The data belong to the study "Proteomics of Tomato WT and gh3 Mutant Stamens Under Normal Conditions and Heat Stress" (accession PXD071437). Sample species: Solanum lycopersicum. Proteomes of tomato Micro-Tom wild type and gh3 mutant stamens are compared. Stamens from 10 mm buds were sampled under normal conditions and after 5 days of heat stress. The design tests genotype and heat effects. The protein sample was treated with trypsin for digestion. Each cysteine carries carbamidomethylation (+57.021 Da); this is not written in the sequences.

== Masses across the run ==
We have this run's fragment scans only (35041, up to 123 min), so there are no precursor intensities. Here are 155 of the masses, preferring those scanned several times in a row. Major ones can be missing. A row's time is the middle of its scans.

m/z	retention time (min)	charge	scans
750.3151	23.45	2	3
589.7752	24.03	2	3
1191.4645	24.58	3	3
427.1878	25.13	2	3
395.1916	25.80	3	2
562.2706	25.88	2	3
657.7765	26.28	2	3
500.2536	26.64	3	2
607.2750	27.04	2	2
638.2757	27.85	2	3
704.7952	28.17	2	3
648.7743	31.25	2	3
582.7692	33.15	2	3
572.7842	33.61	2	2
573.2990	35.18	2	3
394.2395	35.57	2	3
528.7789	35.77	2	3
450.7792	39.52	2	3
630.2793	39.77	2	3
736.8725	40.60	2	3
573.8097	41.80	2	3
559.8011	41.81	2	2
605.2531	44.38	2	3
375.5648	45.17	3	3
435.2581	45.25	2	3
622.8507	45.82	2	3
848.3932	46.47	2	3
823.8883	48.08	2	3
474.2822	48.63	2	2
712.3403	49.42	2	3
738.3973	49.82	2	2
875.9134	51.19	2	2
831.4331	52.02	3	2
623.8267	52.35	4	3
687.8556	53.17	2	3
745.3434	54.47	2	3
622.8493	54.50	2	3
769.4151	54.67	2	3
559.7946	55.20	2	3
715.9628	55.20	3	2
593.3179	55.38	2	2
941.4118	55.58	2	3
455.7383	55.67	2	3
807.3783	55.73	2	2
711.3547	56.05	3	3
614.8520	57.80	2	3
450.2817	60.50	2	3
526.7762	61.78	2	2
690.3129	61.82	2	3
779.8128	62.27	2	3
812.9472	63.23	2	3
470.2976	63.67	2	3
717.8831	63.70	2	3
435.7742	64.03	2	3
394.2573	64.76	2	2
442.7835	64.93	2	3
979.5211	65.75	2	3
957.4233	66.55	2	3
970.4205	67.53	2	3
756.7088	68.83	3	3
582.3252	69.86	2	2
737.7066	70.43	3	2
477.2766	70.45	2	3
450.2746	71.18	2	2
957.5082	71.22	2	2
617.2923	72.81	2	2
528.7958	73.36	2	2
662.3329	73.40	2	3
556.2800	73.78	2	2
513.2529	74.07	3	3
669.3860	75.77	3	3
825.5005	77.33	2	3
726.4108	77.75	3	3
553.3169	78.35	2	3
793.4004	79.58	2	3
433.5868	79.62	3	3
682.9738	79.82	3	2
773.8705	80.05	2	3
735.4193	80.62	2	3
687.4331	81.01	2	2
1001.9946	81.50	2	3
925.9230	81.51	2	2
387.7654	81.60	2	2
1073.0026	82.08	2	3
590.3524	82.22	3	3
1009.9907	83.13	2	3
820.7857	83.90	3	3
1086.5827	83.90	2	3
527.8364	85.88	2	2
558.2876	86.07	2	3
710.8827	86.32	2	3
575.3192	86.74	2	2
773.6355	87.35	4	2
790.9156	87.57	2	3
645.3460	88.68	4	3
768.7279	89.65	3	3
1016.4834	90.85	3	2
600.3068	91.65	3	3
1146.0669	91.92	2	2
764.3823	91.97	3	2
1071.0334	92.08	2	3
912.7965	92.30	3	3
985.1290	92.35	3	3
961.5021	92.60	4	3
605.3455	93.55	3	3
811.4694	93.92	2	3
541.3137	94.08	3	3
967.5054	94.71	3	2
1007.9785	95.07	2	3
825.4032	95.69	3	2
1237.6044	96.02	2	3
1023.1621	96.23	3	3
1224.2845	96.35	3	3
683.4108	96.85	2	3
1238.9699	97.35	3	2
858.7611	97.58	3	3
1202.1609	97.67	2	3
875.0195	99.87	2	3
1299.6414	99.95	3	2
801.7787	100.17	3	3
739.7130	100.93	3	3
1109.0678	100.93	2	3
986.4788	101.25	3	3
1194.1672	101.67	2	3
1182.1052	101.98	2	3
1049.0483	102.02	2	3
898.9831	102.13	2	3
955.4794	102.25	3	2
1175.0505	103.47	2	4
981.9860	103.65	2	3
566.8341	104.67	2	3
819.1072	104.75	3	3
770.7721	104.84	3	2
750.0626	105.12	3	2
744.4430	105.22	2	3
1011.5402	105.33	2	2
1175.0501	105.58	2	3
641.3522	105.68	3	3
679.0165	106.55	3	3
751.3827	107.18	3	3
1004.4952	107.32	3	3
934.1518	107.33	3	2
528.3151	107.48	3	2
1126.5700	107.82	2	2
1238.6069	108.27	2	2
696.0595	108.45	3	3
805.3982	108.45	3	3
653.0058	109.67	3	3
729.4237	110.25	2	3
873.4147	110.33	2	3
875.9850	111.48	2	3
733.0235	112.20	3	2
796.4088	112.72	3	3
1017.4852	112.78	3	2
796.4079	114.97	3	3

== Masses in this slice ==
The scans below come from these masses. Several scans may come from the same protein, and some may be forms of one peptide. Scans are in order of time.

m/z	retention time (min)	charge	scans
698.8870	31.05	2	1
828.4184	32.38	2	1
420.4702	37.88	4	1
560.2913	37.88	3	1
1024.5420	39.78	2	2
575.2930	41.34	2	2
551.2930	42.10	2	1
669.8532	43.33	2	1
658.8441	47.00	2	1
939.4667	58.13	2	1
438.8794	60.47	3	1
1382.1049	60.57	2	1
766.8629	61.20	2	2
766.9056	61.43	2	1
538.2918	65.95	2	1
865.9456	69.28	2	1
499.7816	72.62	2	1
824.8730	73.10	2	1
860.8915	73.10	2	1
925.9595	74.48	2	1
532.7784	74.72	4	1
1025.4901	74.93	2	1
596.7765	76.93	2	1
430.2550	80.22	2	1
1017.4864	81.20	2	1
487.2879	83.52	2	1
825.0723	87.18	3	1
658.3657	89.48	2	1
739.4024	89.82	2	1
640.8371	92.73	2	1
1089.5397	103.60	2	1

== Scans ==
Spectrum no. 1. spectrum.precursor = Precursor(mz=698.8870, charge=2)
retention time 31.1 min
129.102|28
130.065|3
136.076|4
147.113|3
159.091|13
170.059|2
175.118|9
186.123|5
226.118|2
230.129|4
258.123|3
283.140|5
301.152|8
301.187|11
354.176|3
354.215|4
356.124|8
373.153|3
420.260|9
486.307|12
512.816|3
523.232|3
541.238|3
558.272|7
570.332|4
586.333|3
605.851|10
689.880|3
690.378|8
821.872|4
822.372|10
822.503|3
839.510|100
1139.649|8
ID: WADGKPQKPTIR (high, 99%)
Marked peaks: y1 175.118, y4 486.307, y7 839.510, y7²⁺ 420.260, y9²⁺ 512.816, y10 1139.649, y10²⁺ 570.332, y11²⁺ 605.851, b2 258.123, b3 373.153, b5 558.272, b5-NH3 541.238, a2 230.129, precursor-H2O²⁺ 689.880, precursor-NH3²⁺ 690.378, int. GK 186.123, int. PQ 226.118, int. DGK 301.152, int. KPQ 354.215, immonium W 159.091

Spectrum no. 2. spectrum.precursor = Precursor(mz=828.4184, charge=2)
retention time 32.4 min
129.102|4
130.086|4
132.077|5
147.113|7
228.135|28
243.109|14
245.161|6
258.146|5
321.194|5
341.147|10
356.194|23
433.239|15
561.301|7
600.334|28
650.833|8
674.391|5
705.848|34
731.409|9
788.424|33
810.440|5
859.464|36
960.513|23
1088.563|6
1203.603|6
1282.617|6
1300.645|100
ID: INQPDQTAGGIQSAQK (high, 99%)
Marked peaks: y1 147.113, y4 433.239, y5 561.301, y6 674.391, y7 731.409, y8 788.424, y9 859.464, y10 960.513, y11 1088.563, y12 1203.603, y13 1300.645, y13²⁺ 650.833, b2 228.135, b3 356.194, y1-H2O 129.102, y1-NH3 130.086, y2-NH3 258.146, y14-H2O²⁺ 705.848, int. NQ 243.109, int. QPD 341.147

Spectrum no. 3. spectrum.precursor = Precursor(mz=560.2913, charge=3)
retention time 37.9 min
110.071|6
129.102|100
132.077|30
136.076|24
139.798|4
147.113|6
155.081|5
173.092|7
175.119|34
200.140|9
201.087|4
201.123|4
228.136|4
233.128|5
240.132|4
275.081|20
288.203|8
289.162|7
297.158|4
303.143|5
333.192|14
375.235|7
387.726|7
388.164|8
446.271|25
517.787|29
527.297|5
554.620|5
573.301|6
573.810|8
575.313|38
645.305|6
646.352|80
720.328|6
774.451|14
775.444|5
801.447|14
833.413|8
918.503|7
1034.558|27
ID: NCLKEPYKAEALSR (high, 99%)
Marked peaks: y1 175.119, y3 375.235, y4 446.271, y5 575.313, y6 646.352, y7 774.451, y7²⁺ 387.726, y9 1034.558, y9²⁺ 517.787, b2 275.081, b3 388.164, b5 645.305, y10-H2O²⁺ 573.301, precursor-NH3³⁺ 554.620, int. AE-CO 173.092, int. KA 200.140, int. AE 201.087, int. LS 201.123, immonium Y 136.076

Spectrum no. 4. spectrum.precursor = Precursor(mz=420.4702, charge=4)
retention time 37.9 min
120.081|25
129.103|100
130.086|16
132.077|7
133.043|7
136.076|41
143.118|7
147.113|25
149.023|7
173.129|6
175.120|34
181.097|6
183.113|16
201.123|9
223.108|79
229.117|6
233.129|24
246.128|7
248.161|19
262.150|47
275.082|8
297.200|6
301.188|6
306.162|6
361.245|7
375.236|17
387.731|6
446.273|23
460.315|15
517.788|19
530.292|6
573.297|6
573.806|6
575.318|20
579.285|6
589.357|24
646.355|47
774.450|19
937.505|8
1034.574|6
The same neutral mass as scan 3, in a different charge state and at about the same time. Recurring here: scan 3's y3, y4, y5, y6, y7, y7²⁺, y9 and y9²⁺.
ID: NCLKEPYKAEALSR (high, 99%)
Marked peaks: y1 175.120, y2 262.150, y3 375.236, y4 446.273, y5 575.318, y6 646.355, y7 774.450, y7²⁺ 387.731, y8 937.505, y9 1034.574, y9²⁺ 517.788, b2 275.082, y10-H2O²⁺ 573.297, int. LS-CO 173.129, int. LS-H2O 183.113, int. LS 201.123, immonium C(cam) 133.043, immonium Y 136.076

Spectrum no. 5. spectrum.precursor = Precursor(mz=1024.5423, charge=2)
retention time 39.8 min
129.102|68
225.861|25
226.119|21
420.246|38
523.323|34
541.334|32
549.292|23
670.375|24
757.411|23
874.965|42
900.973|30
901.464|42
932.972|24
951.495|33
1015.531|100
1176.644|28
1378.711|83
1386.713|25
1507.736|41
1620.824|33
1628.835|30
ID: unknown

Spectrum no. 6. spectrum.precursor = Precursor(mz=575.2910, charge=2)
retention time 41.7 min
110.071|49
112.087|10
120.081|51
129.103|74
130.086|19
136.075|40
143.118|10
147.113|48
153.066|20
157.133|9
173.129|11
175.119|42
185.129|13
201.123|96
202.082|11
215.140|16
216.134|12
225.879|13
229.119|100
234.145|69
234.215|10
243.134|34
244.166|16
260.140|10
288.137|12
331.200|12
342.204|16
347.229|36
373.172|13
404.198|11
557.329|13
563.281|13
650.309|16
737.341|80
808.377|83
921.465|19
ID: DLLASSTTEGR (high, 99%)
Marked peaks: y1 175.119, y5 563.281, y6 650.309, y7 737.341, y8 808.377, y9 921.465, b2 229.119, b3 342.204, a2 201.123, int. LA-CO 157.133, int. LA 185.129, immonium R-NH3 112.087

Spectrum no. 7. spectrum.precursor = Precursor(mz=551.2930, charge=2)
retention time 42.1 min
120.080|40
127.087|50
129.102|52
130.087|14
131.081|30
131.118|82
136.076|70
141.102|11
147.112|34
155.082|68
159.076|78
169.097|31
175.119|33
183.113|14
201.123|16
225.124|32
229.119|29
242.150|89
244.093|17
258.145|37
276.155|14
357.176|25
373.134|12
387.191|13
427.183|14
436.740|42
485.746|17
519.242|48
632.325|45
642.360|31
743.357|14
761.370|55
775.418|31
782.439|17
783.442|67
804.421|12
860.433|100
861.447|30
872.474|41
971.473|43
ID: IQVEINEEK (high, 99%)
Marked peaks: y1 147.112, y2 276.155, y4 519.242, y5 632.325, y6 761.370, y7 860.433, b2 242.150, y1-H2O 129.102, y1-NH3 130.087, y2-H2O 258.145, y3-H2O 387.191, y6-H2O 743.357, y8-NH3 971.473, y8-H2O²⁺ 485.746, b2-NH3 225.124, int. QVE 357.176, int. NEE 373.134

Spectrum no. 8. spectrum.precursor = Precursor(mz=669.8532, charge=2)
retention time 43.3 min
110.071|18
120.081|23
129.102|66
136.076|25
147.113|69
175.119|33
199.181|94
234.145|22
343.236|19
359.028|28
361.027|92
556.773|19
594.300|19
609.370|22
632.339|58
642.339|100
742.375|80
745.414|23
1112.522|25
ID: IIDDHLGNINSK (fairly high, 90%)
Marked peaks: y1 147.113, y2 234.145, y6 632.339, y7 745.414, y10 1112.522, y10²⁺ 556.773, b5 594.300, y1-H2O 129.102, a2 199.181, immonium H 110.071

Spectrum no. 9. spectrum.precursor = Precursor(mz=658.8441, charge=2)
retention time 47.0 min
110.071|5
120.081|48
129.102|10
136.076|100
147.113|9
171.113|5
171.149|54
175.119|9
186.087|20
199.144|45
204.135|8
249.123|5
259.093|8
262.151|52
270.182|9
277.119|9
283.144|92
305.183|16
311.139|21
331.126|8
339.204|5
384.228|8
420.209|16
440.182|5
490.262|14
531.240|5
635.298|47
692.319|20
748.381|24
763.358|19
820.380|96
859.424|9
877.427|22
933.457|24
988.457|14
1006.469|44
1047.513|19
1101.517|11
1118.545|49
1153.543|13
ID: VVANLANEIDMK (fairly high, 90%)
Marked peaks: y1 147.113, y5 635.298, y7 820.380, y8 933.457, y9 1047.513, y10 1118.545, b2 199.144, b3 270.182, b4 384.228, y1-H2O 129.102, y10-NH3 1101.517, b11-NH3 1153.543, a2 171.149
Likely co-fragmented peptide: YFEEISQDTGK, charge 2, m/z 658.80; its peaks: y2 204.135, y3 305.183, b2 311.139, y4 420.209, b3 440.182, y7 748.381, y8 877.427, y9 1006.469

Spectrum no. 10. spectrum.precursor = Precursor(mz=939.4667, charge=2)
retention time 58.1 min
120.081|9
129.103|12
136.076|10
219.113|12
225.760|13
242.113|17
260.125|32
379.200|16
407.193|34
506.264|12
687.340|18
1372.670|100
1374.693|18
ID: TSAFVPELQQNTGAESAK (low, 60%)
Marked peaks: y13 1372.670, b3 260.125, b4 407.193, b5 506.264, y1-H2O 129.103, b3-H2O 242.113, a4 379.200, int. AF 219.113, immonium F 120.081

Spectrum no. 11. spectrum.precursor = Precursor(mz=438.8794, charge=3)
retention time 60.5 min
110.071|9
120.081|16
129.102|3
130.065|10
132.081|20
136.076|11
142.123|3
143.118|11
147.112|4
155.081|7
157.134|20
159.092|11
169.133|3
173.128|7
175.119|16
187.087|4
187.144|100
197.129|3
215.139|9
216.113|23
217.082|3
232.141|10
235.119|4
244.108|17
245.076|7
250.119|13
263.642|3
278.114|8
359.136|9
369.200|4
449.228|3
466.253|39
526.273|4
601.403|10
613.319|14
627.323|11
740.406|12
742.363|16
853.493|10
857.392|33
ID: TIGWDEFPHGR (high, 99%)
Marked peaks: y1 175.119, y2 232.141, y3 369.200, y4 466.253, y5 613.319, y6 742.363, y7 857.392, b2 215.139, y4-NH3 449.228, b2-H2O 197.129, a2 187.144, int. GW-CO 216.113, int. DE-CO 217.082, int. PH 235.119, int. GW 244.108, int. DE 245.076, int. GWD 359.136, immonium H 110.071, immonium F 120.081, immonium W 159.092
Likely co-fragmented peptide: AINYLLTHVDR, charge 3, m/z 438.91; its peaks: y4 526.273, y5 627.323, y6 740.406, y7 853.493

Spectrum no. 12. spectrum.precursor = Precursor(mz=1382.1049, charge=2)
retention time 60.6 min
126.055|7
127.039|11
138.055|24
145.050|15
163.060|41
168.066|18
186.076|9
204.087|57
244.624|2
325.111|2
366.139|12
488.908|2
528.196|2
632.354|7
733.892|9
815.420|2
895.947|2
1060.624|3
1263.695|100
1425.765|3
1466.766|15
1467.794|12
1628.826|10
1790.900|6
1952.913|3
ID: no confident match

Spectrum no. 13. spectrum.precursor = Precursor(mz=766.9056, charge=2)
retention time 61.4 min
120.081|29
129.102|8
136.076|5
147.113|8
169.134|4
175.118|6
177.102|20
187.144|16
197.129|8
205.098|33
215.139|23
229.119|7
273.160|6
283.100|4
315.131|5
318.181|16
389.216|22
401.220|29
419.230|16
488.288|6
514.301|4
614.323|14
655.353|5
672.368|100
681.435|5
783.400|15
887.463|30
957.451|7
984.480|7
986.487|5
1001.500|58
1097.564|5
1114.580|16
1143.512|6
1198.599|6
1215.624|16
ID: GFLTINSQPSVNGAK (high, 99%)
Marked peaks: y1 147.113, y4 389.216, y5 488.288, y7 672.368, y9 887.463, y10 1001.500, y11 1114.580, y12 1215.624, b2 205.098, b3 318.181, b4 419.230, y1-H2O 129.102, y7-NH3 655.353, y8-NH3 783.400, y10-NH3 984.480, y11-NH3 1097.564, y12-NH3 1198.599, b4-H2O 401.220, b5-H2O 514.301, a2 177.102, int. LT-CO 187.144, int. LT-H2O 197.129, int. LT 215.139, immonium F 120.081

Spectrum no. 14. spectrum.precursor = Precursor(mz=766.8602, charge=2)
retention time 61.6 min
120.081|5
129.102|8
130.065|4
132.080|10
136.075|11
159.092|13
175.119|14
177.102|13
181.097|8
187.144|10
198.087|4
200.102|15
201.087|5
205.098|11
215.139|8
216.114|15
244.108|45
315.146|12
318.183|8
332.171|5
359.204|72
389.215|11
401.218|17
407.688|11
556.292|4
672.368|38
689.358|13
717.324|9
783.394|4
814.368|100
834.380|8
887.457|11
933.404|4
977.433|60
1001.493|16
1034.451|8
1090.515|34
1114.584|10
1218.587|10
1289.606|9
ID: GWAQLYPENDPSR (high, 99%)
Marked peaks: y1 175.119, y3 359.204, y6 717.324, y7 814.368, y7²⁺ 407.688, y8 977.433, y9 1090.515, y10 1218.587, y11 1289.606, b2 244.108, b3 315.146, b5 556.292, a2 216.114, int. AQ 200.102, immonium Y 136.075, immonium W 159.092
Likely co-fragmented peptide: GFLTINSQPSVNGAK, charge 2, m/z 766.91; its peaks: b2 205.098, b3 318.183, y4 389.215, y7 672.368, y9 887.457, y11 1114.584

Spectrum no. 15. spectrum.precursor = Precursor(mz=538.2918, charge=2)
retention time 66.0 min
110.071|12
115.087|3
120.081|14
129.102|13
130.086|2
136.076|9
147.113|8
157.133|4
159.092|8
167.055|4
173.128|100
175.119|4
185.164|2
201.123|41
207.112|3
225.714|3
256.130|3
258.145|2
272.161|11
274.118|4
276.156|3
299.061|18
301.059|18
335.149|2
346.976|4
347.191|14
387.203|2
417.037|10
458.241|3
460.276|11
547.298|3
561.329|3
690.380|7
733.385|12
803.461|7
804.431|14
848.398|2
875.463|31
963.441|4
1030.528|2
ID: SLAASWLAEK (high, 99%)
Marked peaks: y1 147.113, y2 276.156, y3 347.191, y4 460.276, y6 733.385, y7 804.431, y8 875.463, b2 201.123, b3 272.161, y1-H2O 129.102, y1-NH3 130.086, y2-H2O 258.145, a2 173.128, int. SW 274.118, int. SWL 387.203, int. ASWL 458.241, immonium W 159.092

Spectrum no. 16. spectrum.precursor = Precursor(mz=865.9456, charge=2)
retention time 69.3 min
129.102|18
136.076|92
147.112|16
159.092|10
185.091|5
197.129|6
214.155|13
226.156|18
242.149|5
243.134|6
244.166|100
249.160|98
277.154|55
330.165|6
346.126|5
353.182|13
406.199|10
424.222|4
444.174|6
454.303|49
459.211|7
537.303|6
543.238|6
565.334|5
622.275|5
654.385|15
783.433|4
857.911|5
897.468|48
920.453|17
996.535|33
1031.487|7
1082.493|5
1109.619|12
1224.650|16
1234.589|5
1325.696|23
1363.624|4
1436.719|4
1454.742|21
ID: YLETDLVNEAEPIPK (high, 99%)
Marked peaks: y1 147.112, y2 244.166, y4 454.303, y6 654.385, y7 783.433, y8 897.468, y9 996.535, y10 1109.619, y11 1224.650, y12 1325.696, y13 1454.742, b2 277.154, b3 406.199, b5 622.275, y1-H2O 129.102, y2-H2O 226.156, y5-H2O 565.334, y13-H2O 1436.719, a2 249.160, int. LE 243.134, int. TDL 330.165, int. ETD 346.126, int. NEAE 444.174, int. LETD 459.211, immonium Y 136.076

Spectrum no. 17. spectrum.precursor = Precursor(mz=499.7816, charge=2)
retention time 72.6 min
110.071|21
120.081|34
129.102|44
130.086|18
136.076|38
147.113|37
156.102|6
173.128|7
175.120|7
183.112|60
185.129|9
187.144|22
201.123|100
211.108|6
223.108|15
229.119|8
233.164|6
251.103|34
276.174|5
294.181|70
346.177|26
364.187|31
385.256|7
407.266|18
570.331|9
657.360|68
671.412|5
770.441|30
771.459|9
ID: EVISYIFK (high, 99%)
Marked peaks: y1 147.113, y2 294.181, y3 407.266, y4 570.331, y5 657.360, y6 770.441, b2 229.119, y1-H2O 129.102, y1-NH3 130.086, b2-H2O 211.108, a2 201.123, int. SY-CO 223.108, int. SY 251.103, int. ISY-H2O 346.177, int. ISY 364.187, immonium F 120.081, immonium Y 136.076

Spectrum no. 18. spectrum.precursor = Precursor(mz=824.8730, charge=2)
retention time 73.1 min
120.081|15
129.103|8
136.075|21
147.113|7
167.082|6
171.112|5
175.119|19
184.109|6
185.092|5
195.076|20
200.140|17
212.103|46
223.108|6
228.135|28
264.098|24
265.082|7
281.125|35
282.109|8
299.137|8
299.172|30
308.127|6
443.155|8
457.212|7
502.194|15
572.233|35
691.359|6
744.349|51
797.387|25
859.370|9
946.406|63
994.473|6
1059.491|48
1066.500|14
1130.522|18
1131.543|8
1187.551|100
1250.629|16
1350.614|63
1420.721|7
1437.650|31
ID: NPSYGALSDYQFMR (high, 99%)
Marked peaks: y1 175.119, y5 744.349, y6 859.370, y7 946.406, y8 1059.491, y9 1130.522, y10 1187.551, y11 1350.614, y12 1437.650, b2 212.103, b3 299.137, b2-NH3 195.076, b3-H2O 281.125, b3-NH3 282.109, b5-NH3 502.194, a2 184.109, int. PS-H2O 167.082, int. PS 185.092, int. SYG 308.127, immonium F 120.081, immonium Y 136.075

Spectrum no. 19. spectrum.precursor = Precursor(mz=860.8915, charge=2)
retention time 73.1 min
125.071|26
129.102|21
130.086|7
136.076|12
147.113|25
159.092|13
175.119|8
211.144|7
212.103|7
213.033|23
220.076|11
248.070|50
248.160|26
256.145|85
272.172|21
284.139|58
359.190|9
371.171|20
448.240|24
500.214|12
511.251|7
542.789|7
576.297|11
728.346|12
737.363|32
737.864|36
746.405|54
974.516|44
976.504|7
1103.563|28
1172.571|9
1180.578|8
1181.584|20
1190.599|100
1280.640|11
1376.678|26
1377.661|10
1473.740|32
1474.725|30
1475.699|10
ID: SCPWSELDGLQAETK (fairly high, 90%)
Marked peaks: y1 147.113, y2 248.160, y4 448.240, y5 576.297, y7 746.405, y9 974.516, y10 1103.563, y11 1190.599, y12 1376.678, y13 1473.740, y13²⁺ 737.363, b2 248.070, y1-H2O 129.102, y1-NH3 130.086, y3-H2O 359.190, y11-H2O 1172.571, a2 220.076, int. PW-CO 256.145, int. PW 284.139, int. PWS 371.171, int. PWSE 500.214, immonium W 159.092, y13²⁺ isotope 737.864

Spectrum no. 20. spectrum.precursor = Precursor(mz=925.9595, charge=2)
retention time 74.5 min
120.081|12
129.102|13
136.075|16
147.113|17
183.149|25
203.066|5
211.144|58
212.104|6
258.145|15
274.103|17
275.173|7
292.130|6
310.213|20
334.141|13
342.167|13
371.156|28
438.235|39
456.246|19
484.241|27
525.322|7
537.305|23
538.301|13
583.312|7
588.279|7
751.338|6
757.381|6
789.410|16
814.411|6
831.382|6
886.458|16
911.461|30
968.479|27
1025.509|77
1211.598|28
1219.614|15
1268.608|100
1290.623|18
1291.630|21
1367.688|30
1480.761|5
ID: SDAPLVGWGGPGGYVYQK (high, 99%)
Marked peaks: y1 147.113, y2 275.173, y3 438.235, y4 537.305, y6 757.381, y7 814.411, y8 911.461, y9 968.479, y10 1025.509, y11 1211.598, y12 1268.608, y13 1367.688, y14 1480.761, y15²⁺ 789.410, b2 203.066, b3 274.103, b4 371.156, b5 484.241, b6 583.312, y1-H2O 129.102, y2-NH3 258.145, a5 456.246, int. PL-CO 183.149, int. PL 211.144, int. GGP 212.104, int. YQ 292.130, int. PLV 310.213, immonium Y 136.075

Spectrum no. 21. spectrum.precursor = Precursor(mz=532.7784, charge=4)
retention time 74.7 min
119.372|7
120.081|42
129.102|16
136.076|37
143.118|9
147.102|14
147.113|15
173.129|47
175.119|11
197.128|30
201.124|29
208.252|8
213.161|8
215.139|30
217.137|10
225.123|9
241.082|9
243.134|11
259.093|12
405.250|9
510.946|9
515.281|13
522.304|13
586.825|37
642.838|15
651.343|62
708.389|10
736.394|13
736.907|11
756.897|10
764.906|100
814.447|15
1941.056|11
ID: ELEEVGGLEELEKEVNRR (fairly high, 90%)
Marked peaks: y1 175.119, y8²⁺ 522.304, y9²⁺ 586.825, y10²⁺ 651.343, y12²⁺ 736.394, y13²⁺ 764.906, y14²⁺ 814.447, b2 243.134, y10-NH3²⁺ 642.838, b2-H2O 225.123, a2 215.139, int. EE-H2O 241.082, int. EE 259.093

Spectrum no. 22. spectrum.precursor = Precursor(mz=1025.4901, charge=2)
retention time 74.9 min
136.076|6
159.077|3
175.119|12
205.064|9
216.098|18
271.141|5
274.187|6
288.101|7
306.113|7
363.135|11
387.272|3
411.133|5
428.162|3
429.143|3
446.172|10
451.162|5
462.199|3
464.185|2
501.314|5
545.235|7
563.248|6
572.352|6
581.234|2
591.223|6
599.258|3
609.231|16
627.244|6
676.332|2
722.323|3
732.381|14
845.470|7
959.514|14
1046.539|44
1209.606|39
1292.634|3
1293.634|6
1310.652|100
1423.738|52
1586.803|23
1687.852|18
ID: SAGM(ox)TYITYSNLCANLVR (high, 99%)
Marked peaks: y1 175.119, y2 274.187, y3 387.272, y4 501.314, y5 572.352, y6 732.381, y7 845.470, y8 959.514, y9 1046.539, y10 1209.606, y11 1310.652, y12 1423.738, y13 1586.803, y14 1687.852, b2 159.077, b3 216.098, b4 363.135, b5 464.185, b6 627.244, y11-H2O 1292.634, y11-NH3 1293.634, b5-H2O 446.172, b6-CH4SO 563.248, b6-H2O 609.231, b7-CH4SO 676.332, b7-H2O 722.323, int. GM(ox) 205.064, int. GM(ox)T-H2O 288.101, int. GM(ox)T 306.113, immonium Y 136.076

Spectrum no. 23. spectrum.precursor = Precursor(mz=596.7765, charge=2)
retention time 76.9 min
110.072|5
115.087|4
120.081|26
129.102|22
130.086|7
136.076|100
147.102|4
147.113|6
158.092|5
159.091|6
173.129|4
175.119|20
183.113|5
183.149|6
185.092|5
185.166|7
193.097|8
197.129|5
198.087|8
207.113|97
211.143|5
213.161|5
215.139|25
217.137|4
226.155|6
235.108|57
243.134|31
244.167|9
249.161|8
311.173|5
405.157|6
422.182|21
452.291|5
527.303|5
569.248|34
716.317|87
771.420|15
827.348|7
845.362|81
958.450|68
ID: AYLEFFCSR (high, 99%)
Marked peaks: y1 175.119, y3 422.182, y4 569.248, y5 716.317, y6 845.362, y7 958.450, b2 235.108, y1-NH3 158.092, y3-NH3 405.157, y6-H2O 827.348, a2 207.113, int. LE-CO 215.139, int. LE 243.134, immonium F 120.081, immonium Y 136.076

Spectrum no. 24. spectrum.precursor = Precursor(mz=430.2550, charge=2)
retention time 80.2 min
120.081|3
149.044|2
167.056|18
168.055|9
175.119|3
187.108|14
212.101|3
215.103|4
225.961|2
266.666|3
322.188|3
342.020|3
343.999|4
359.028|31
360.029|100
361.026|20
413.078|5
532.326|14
ID: DVLPLFR (high, 98%)
Marked peaks: y1 175.119, y2 322.188, y4 532.326, y4²⁺ 266.666, b2 215.103, a2 187.108, immonium F 120.081

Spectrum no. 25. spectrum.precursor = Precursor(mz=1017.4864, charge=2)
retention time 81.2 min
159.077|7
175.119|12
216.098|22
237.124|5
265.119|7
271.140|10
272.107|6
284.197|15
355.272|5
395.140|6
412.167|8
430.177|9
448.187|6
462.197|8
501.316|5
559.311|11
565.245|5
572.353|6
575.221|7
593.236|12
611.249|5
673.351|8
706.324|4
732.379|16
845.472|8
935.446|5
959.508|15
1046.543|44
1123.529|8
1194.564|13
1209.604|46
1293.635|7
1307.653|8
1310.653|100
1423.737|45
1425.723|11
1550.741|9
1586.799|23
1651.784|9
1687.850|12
Compared with scan 22, the neutral mass is about 16.01 Da lighter. Shared peaks include that scan's y7, y8, y9, y10, y11, y12, y13 and y14. Moved by the same mass: that scan's b5 to 448.187, b6 to 611.249.
ID: SAGMTYITYSNLCANLVR (fairly high, 90%)
Marked peaks: y1 175.119, y4 501.316, y5 572.353, y6 732.379, y7 845.472, y8 959.508, y9 1046.543, y10 1209.604, y11 1310.653, y12 1423.737, y13 1586.799, y14 1687.850, b2 159.077, b3 216.098, b5 448.187, b6 611.249, y11-NH3 1293.635, b5-H2O 430.177, b6-H2O 593.236, b7-H2O 706.324, int. TY-CO 237.124, int. TY 265.119

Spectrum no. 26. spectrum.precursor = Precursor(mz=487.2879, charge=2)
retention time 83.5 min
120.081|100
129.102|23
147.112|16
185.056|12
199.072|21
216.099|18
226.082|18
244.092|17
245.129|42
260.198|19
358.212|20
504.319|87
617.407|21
ID: NELLPFIK (high, 99%)
Marked peaks: y1 147.112, y2 260.198, y4 504.319, y5 617.407, b2 244.092, y1-H2O 129.102, b2-H2O 226.082, a2 216.099, int. PF 245.129, int. LPF 358.212, immonium F 120.081

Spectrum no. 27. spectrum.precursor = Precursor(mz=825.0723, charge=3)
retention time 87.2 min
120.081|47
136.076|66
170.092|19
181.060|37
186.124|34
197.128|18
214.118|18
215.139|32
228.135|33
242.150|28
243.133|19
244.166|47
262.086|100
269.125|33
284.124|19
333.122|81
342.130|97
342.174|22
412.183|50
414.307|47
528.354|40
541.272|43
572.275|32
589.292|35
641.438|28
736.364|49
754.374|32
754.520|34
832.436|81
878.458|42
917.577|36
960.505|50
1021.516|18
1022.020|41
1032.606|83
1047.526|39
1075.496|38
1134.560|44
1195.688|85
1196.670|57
ID: no reliable match

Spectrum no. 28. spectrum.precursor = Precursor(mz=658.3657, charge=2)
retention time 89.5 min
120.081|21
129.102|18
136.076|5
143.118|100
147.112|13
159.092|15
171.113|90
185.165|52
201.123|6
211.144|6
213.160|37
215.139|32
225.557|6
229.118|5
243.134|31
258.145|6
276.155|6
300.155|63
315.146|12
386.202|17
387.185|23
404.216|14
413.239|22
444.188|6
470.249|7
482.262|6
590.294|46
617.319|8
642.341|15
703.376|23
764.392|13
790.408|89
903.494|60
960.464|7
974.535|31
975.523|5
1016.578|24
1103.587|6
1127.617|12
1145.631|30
ID: AVELLSLWQEK (high, 99%)
Marked peaks: y1 147.112, y2 276.155, y3 404.216, y4 590.294, y5 703.376, y6 790.408, y7 903.494, y8 1016.578, b2 171.113, b3 300.155, b4 413.239, y1-H2O 129.102, y2-H2O 258.145, y3-H2O 386.202, y3-NH3 387.185, y9-H2O 1127.617, a2 143.118, int. LS 201.123, int. EL-CO 215.139, int. VE 229.118, int. EL 243.134, int. WQ 315.146, int. WQE 444.188, immonium W 159.092

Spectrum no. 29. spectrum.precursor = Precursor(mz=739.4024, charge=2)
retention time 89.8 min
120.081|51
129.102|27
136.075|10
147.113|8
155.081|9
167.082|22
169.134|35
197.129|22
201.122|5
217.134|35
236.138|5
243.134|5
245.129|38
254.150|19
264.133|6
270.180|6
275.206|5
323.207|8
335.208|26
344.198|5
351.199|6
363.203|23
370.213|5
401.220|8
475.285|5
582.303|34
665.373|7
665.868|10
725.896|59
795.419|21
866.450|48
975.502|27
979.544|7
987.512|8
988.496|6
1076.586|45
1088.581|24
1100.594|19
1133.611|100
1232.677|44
ID: FPVGPIANVPYFR isolated at M+1 (high, 99%)
Marked peaks: y4 582.303, y6 795.419, y7 866.450, y8 979.544, y9 1076.586, y10 1133.611, y11 1232.677, y12²⁺ 665.373, b2 245.129, b3 344.198, b4 401.220, a2 217.134, int. GP 155.081, int. PV-CO 169.134, int. PV 197.129, int. PVG 254.150, immonium F 120.081, immonium Y 136.075

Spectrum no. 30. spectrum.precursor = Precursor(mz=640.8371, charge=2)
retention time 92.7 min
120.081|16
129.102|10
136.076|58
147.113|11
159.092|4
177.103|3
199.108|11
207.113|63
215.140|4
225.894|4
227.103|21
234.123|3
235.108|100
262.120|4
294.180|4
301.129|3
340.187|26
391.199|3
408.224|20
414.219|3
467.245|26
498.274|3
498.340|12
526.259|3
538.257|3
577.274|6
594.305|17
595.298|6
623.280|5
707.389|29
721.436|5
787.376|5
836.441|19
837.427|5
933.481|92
ID: YAIPELWNFK (high, 99%)
Marked peaks: y1 147.113, y2 294.180, y3 408.224, y4 594.305, y5 707.389, y7 933.481, y7²⁺ 467.245, b2 235.108, y1-H2O 129.102, y3-NH3 391.199, y4-NH3 577.274, a2 207.113, int. PE-CO 199.108, int. PE 227.103, int. NF-CO 234.123, int. NF 262.120, int. WN 301.129, int. IPE 340.187, int. PELWNF 787.376, immonium F 120.081, immonium Y 136.076, immonium W 159.092

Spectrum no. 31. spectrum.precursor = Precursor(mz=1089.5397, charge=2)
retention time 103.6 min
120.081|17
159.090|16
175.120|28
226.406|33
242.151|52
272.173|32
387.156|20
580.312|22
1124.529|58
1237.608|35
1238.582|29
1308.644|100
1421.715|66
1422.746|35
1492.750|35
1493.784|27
ID: LQEEWAIALNSVEDIYER (fairly high, 90%)
Marked peaks: y1 175.120, y4 580.312, y9 1124.529, y10 1237.608, y11 1308.644, y12 1421.715, y13 1492.750, b2 242.151, immonium W 159.090

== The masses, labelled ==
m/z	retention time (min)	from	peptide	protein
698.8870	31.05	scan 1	WADGKPQKPTIR	a variant or close relative of Vacuolar cation/proton exchanger (A0A3Q7J9Z7)
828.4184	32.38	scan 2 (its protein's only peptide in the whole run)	INQPDQTAGGIQSAQK	Uncharacterized protein (A0A3Q7IPD0) (rests on one peptide)
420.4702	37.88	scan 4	NCLKEPYKAEALSR	Vacuolar cation/proton exchanger (A0A3Q7J9Z7)
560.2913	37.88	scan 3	NCLKEPYKAEALSR	Vacuolar cation/proton exchanger (A0A3Q7J9Z7)
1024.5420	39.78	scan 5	unknown	-
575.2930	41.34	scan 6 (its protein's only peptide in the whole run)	DLLASSTTEGR	Ubiquitin carboxyl-terminal hydrolase (A0A3Q7F0A1) (rests on one peptide)
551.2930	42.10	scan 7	IQVEINEEK	CrtR-b2
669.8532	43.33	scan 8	IIDDHLGNINSK	Methylenetetrahydrofolate reductase (A0A3Q7GLC6)
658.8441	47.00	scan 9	VVANLANEIDMK	Factor of DNA methylation 1-5/IDN2 domain-containing protein (A0A3Q7FTT4)
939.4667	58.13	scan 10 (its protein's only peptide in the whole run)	TSAFVPELQQNTGAESAK (uncertain)	Formamidopyrimidine-DNA glycosylase catalytic domain-containing protein (A0A3Q7FT97), if the peptide is right (rests on one peptide)
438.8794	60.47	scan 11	TIGWDEFPHGR	Methylenetetrahydrofolate reductase (A0A3Q7GLC6)
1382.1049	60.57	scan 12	unknown	-
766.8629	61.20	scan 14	GWAQLYPENDPSR	Methylenetetrahydrofolate reductase (A0A3Q7GLC6)
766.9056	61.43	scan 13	GFLTINSQPSVNGAK	Methylenetetrahydrofolate reductase (A0A3Q7GLC6)
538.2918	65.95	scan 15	SLAASWLAEK	CrtR-b2
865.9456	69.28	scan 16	YLETDLVNEAEPIPK	Factor of DNA methylation 1-5/IDN2 domain-containing protein (A0A3Q7FTT4)
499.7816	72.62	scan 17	EVISYIFK	Factor of DNA methylation 1-5/IDN2 domain-containing protein (A0A3Q7FTT4)
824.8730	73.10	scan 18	NPSYGALSDYQFMR	Methylenetetrahydrofolate reductase (A0A3Q7GLC6)
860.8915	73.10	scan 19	SCPWSELDGLQAETK	Methylenetetrahydrofolate reductase (A0A3Q7GLC6)
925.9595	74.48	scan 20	SDAPLVGWGGPGGYVYQK	Methylenetetrahydrofolate reductase (A0A3Q7GLC6)
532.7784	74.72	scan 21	ELEEVGGLEELEKEVNRR	CrtR-b2
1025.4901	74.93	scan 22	SAGM(ox)TYITYSNLCANLVR	Vacuolar cation/proton exchanger (A0A3Q7J9Z7)
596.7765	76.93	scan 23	AYLEFFCSR	Methylenetetrahydrofolate reductase (A0A3Q7GLC6)
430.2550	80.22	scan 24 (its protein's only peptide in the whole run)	DVLPLFR	MHD1 domain-containing protein (A0A3Q7HR05) (rests on one peptide)
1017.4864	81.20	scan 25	SAGMTYITYSNLCANLVR	Vacuolar cation/proton exchanger (A0A3Q7J9Z7)
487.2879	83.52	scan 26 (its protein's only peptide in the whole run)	NELLPFIK	Prolyl endopeptidase (A0A3Q7HMK0) (rests on one peptide)
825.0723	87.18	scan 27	unknown	-
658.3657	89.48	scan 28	AVELLSLWQEK	Factor of DNA methylation 1-5/IDN2 domain-containing protein (A0A3Q7FTT4)
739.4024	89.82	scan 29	FPVGPIANVPYFR isolated at M+1	CrtR-b2
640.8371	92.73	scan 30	YAIPELWNFK	Factor of DNA methylation 1-5/IDN2 domain-containing protein (A0A3Q7FTT4)
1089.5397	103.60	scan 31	LQEEWAIALNSVEDIYER	Methylenetetrahydrofolate reductase (A0A3Q7GLC6)

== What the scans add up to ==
- Scans 1, 3, 4, 22 and 25: 3 peptides of Vacuolar cation/proton exchanger (A0A3Q7J9Z7) or of its close relatives.
- Scans 7, 15, 21 and 29: 4 peptides of beta-carotene 3-hydroxylase (CrtR-b2, Q0GGX1). These scans cover residues 81-99, 250-262 and 289-306 of its 314 residues.
- Scans 8, 11, 13, 14, 18, 19, 20, 23 and 31: 9 peptides of Methylenetetrahydrofolate reductase (A0A3Q7GLC6). These scans cover residues 344-354, 360-373, 381-398, 409-477 and 551-563 of its 597 residues.
- Scans 9, 16, 17, 28 and 30: 5 peptides of Factor of DNA methylation 1-5/IDN2 domain-containing protein (LOC101244470, A0A3Q7FTT4). These scans cover residues 87-101, 254-265, 529-539, 600-609 and 618-625 of its 634 residues.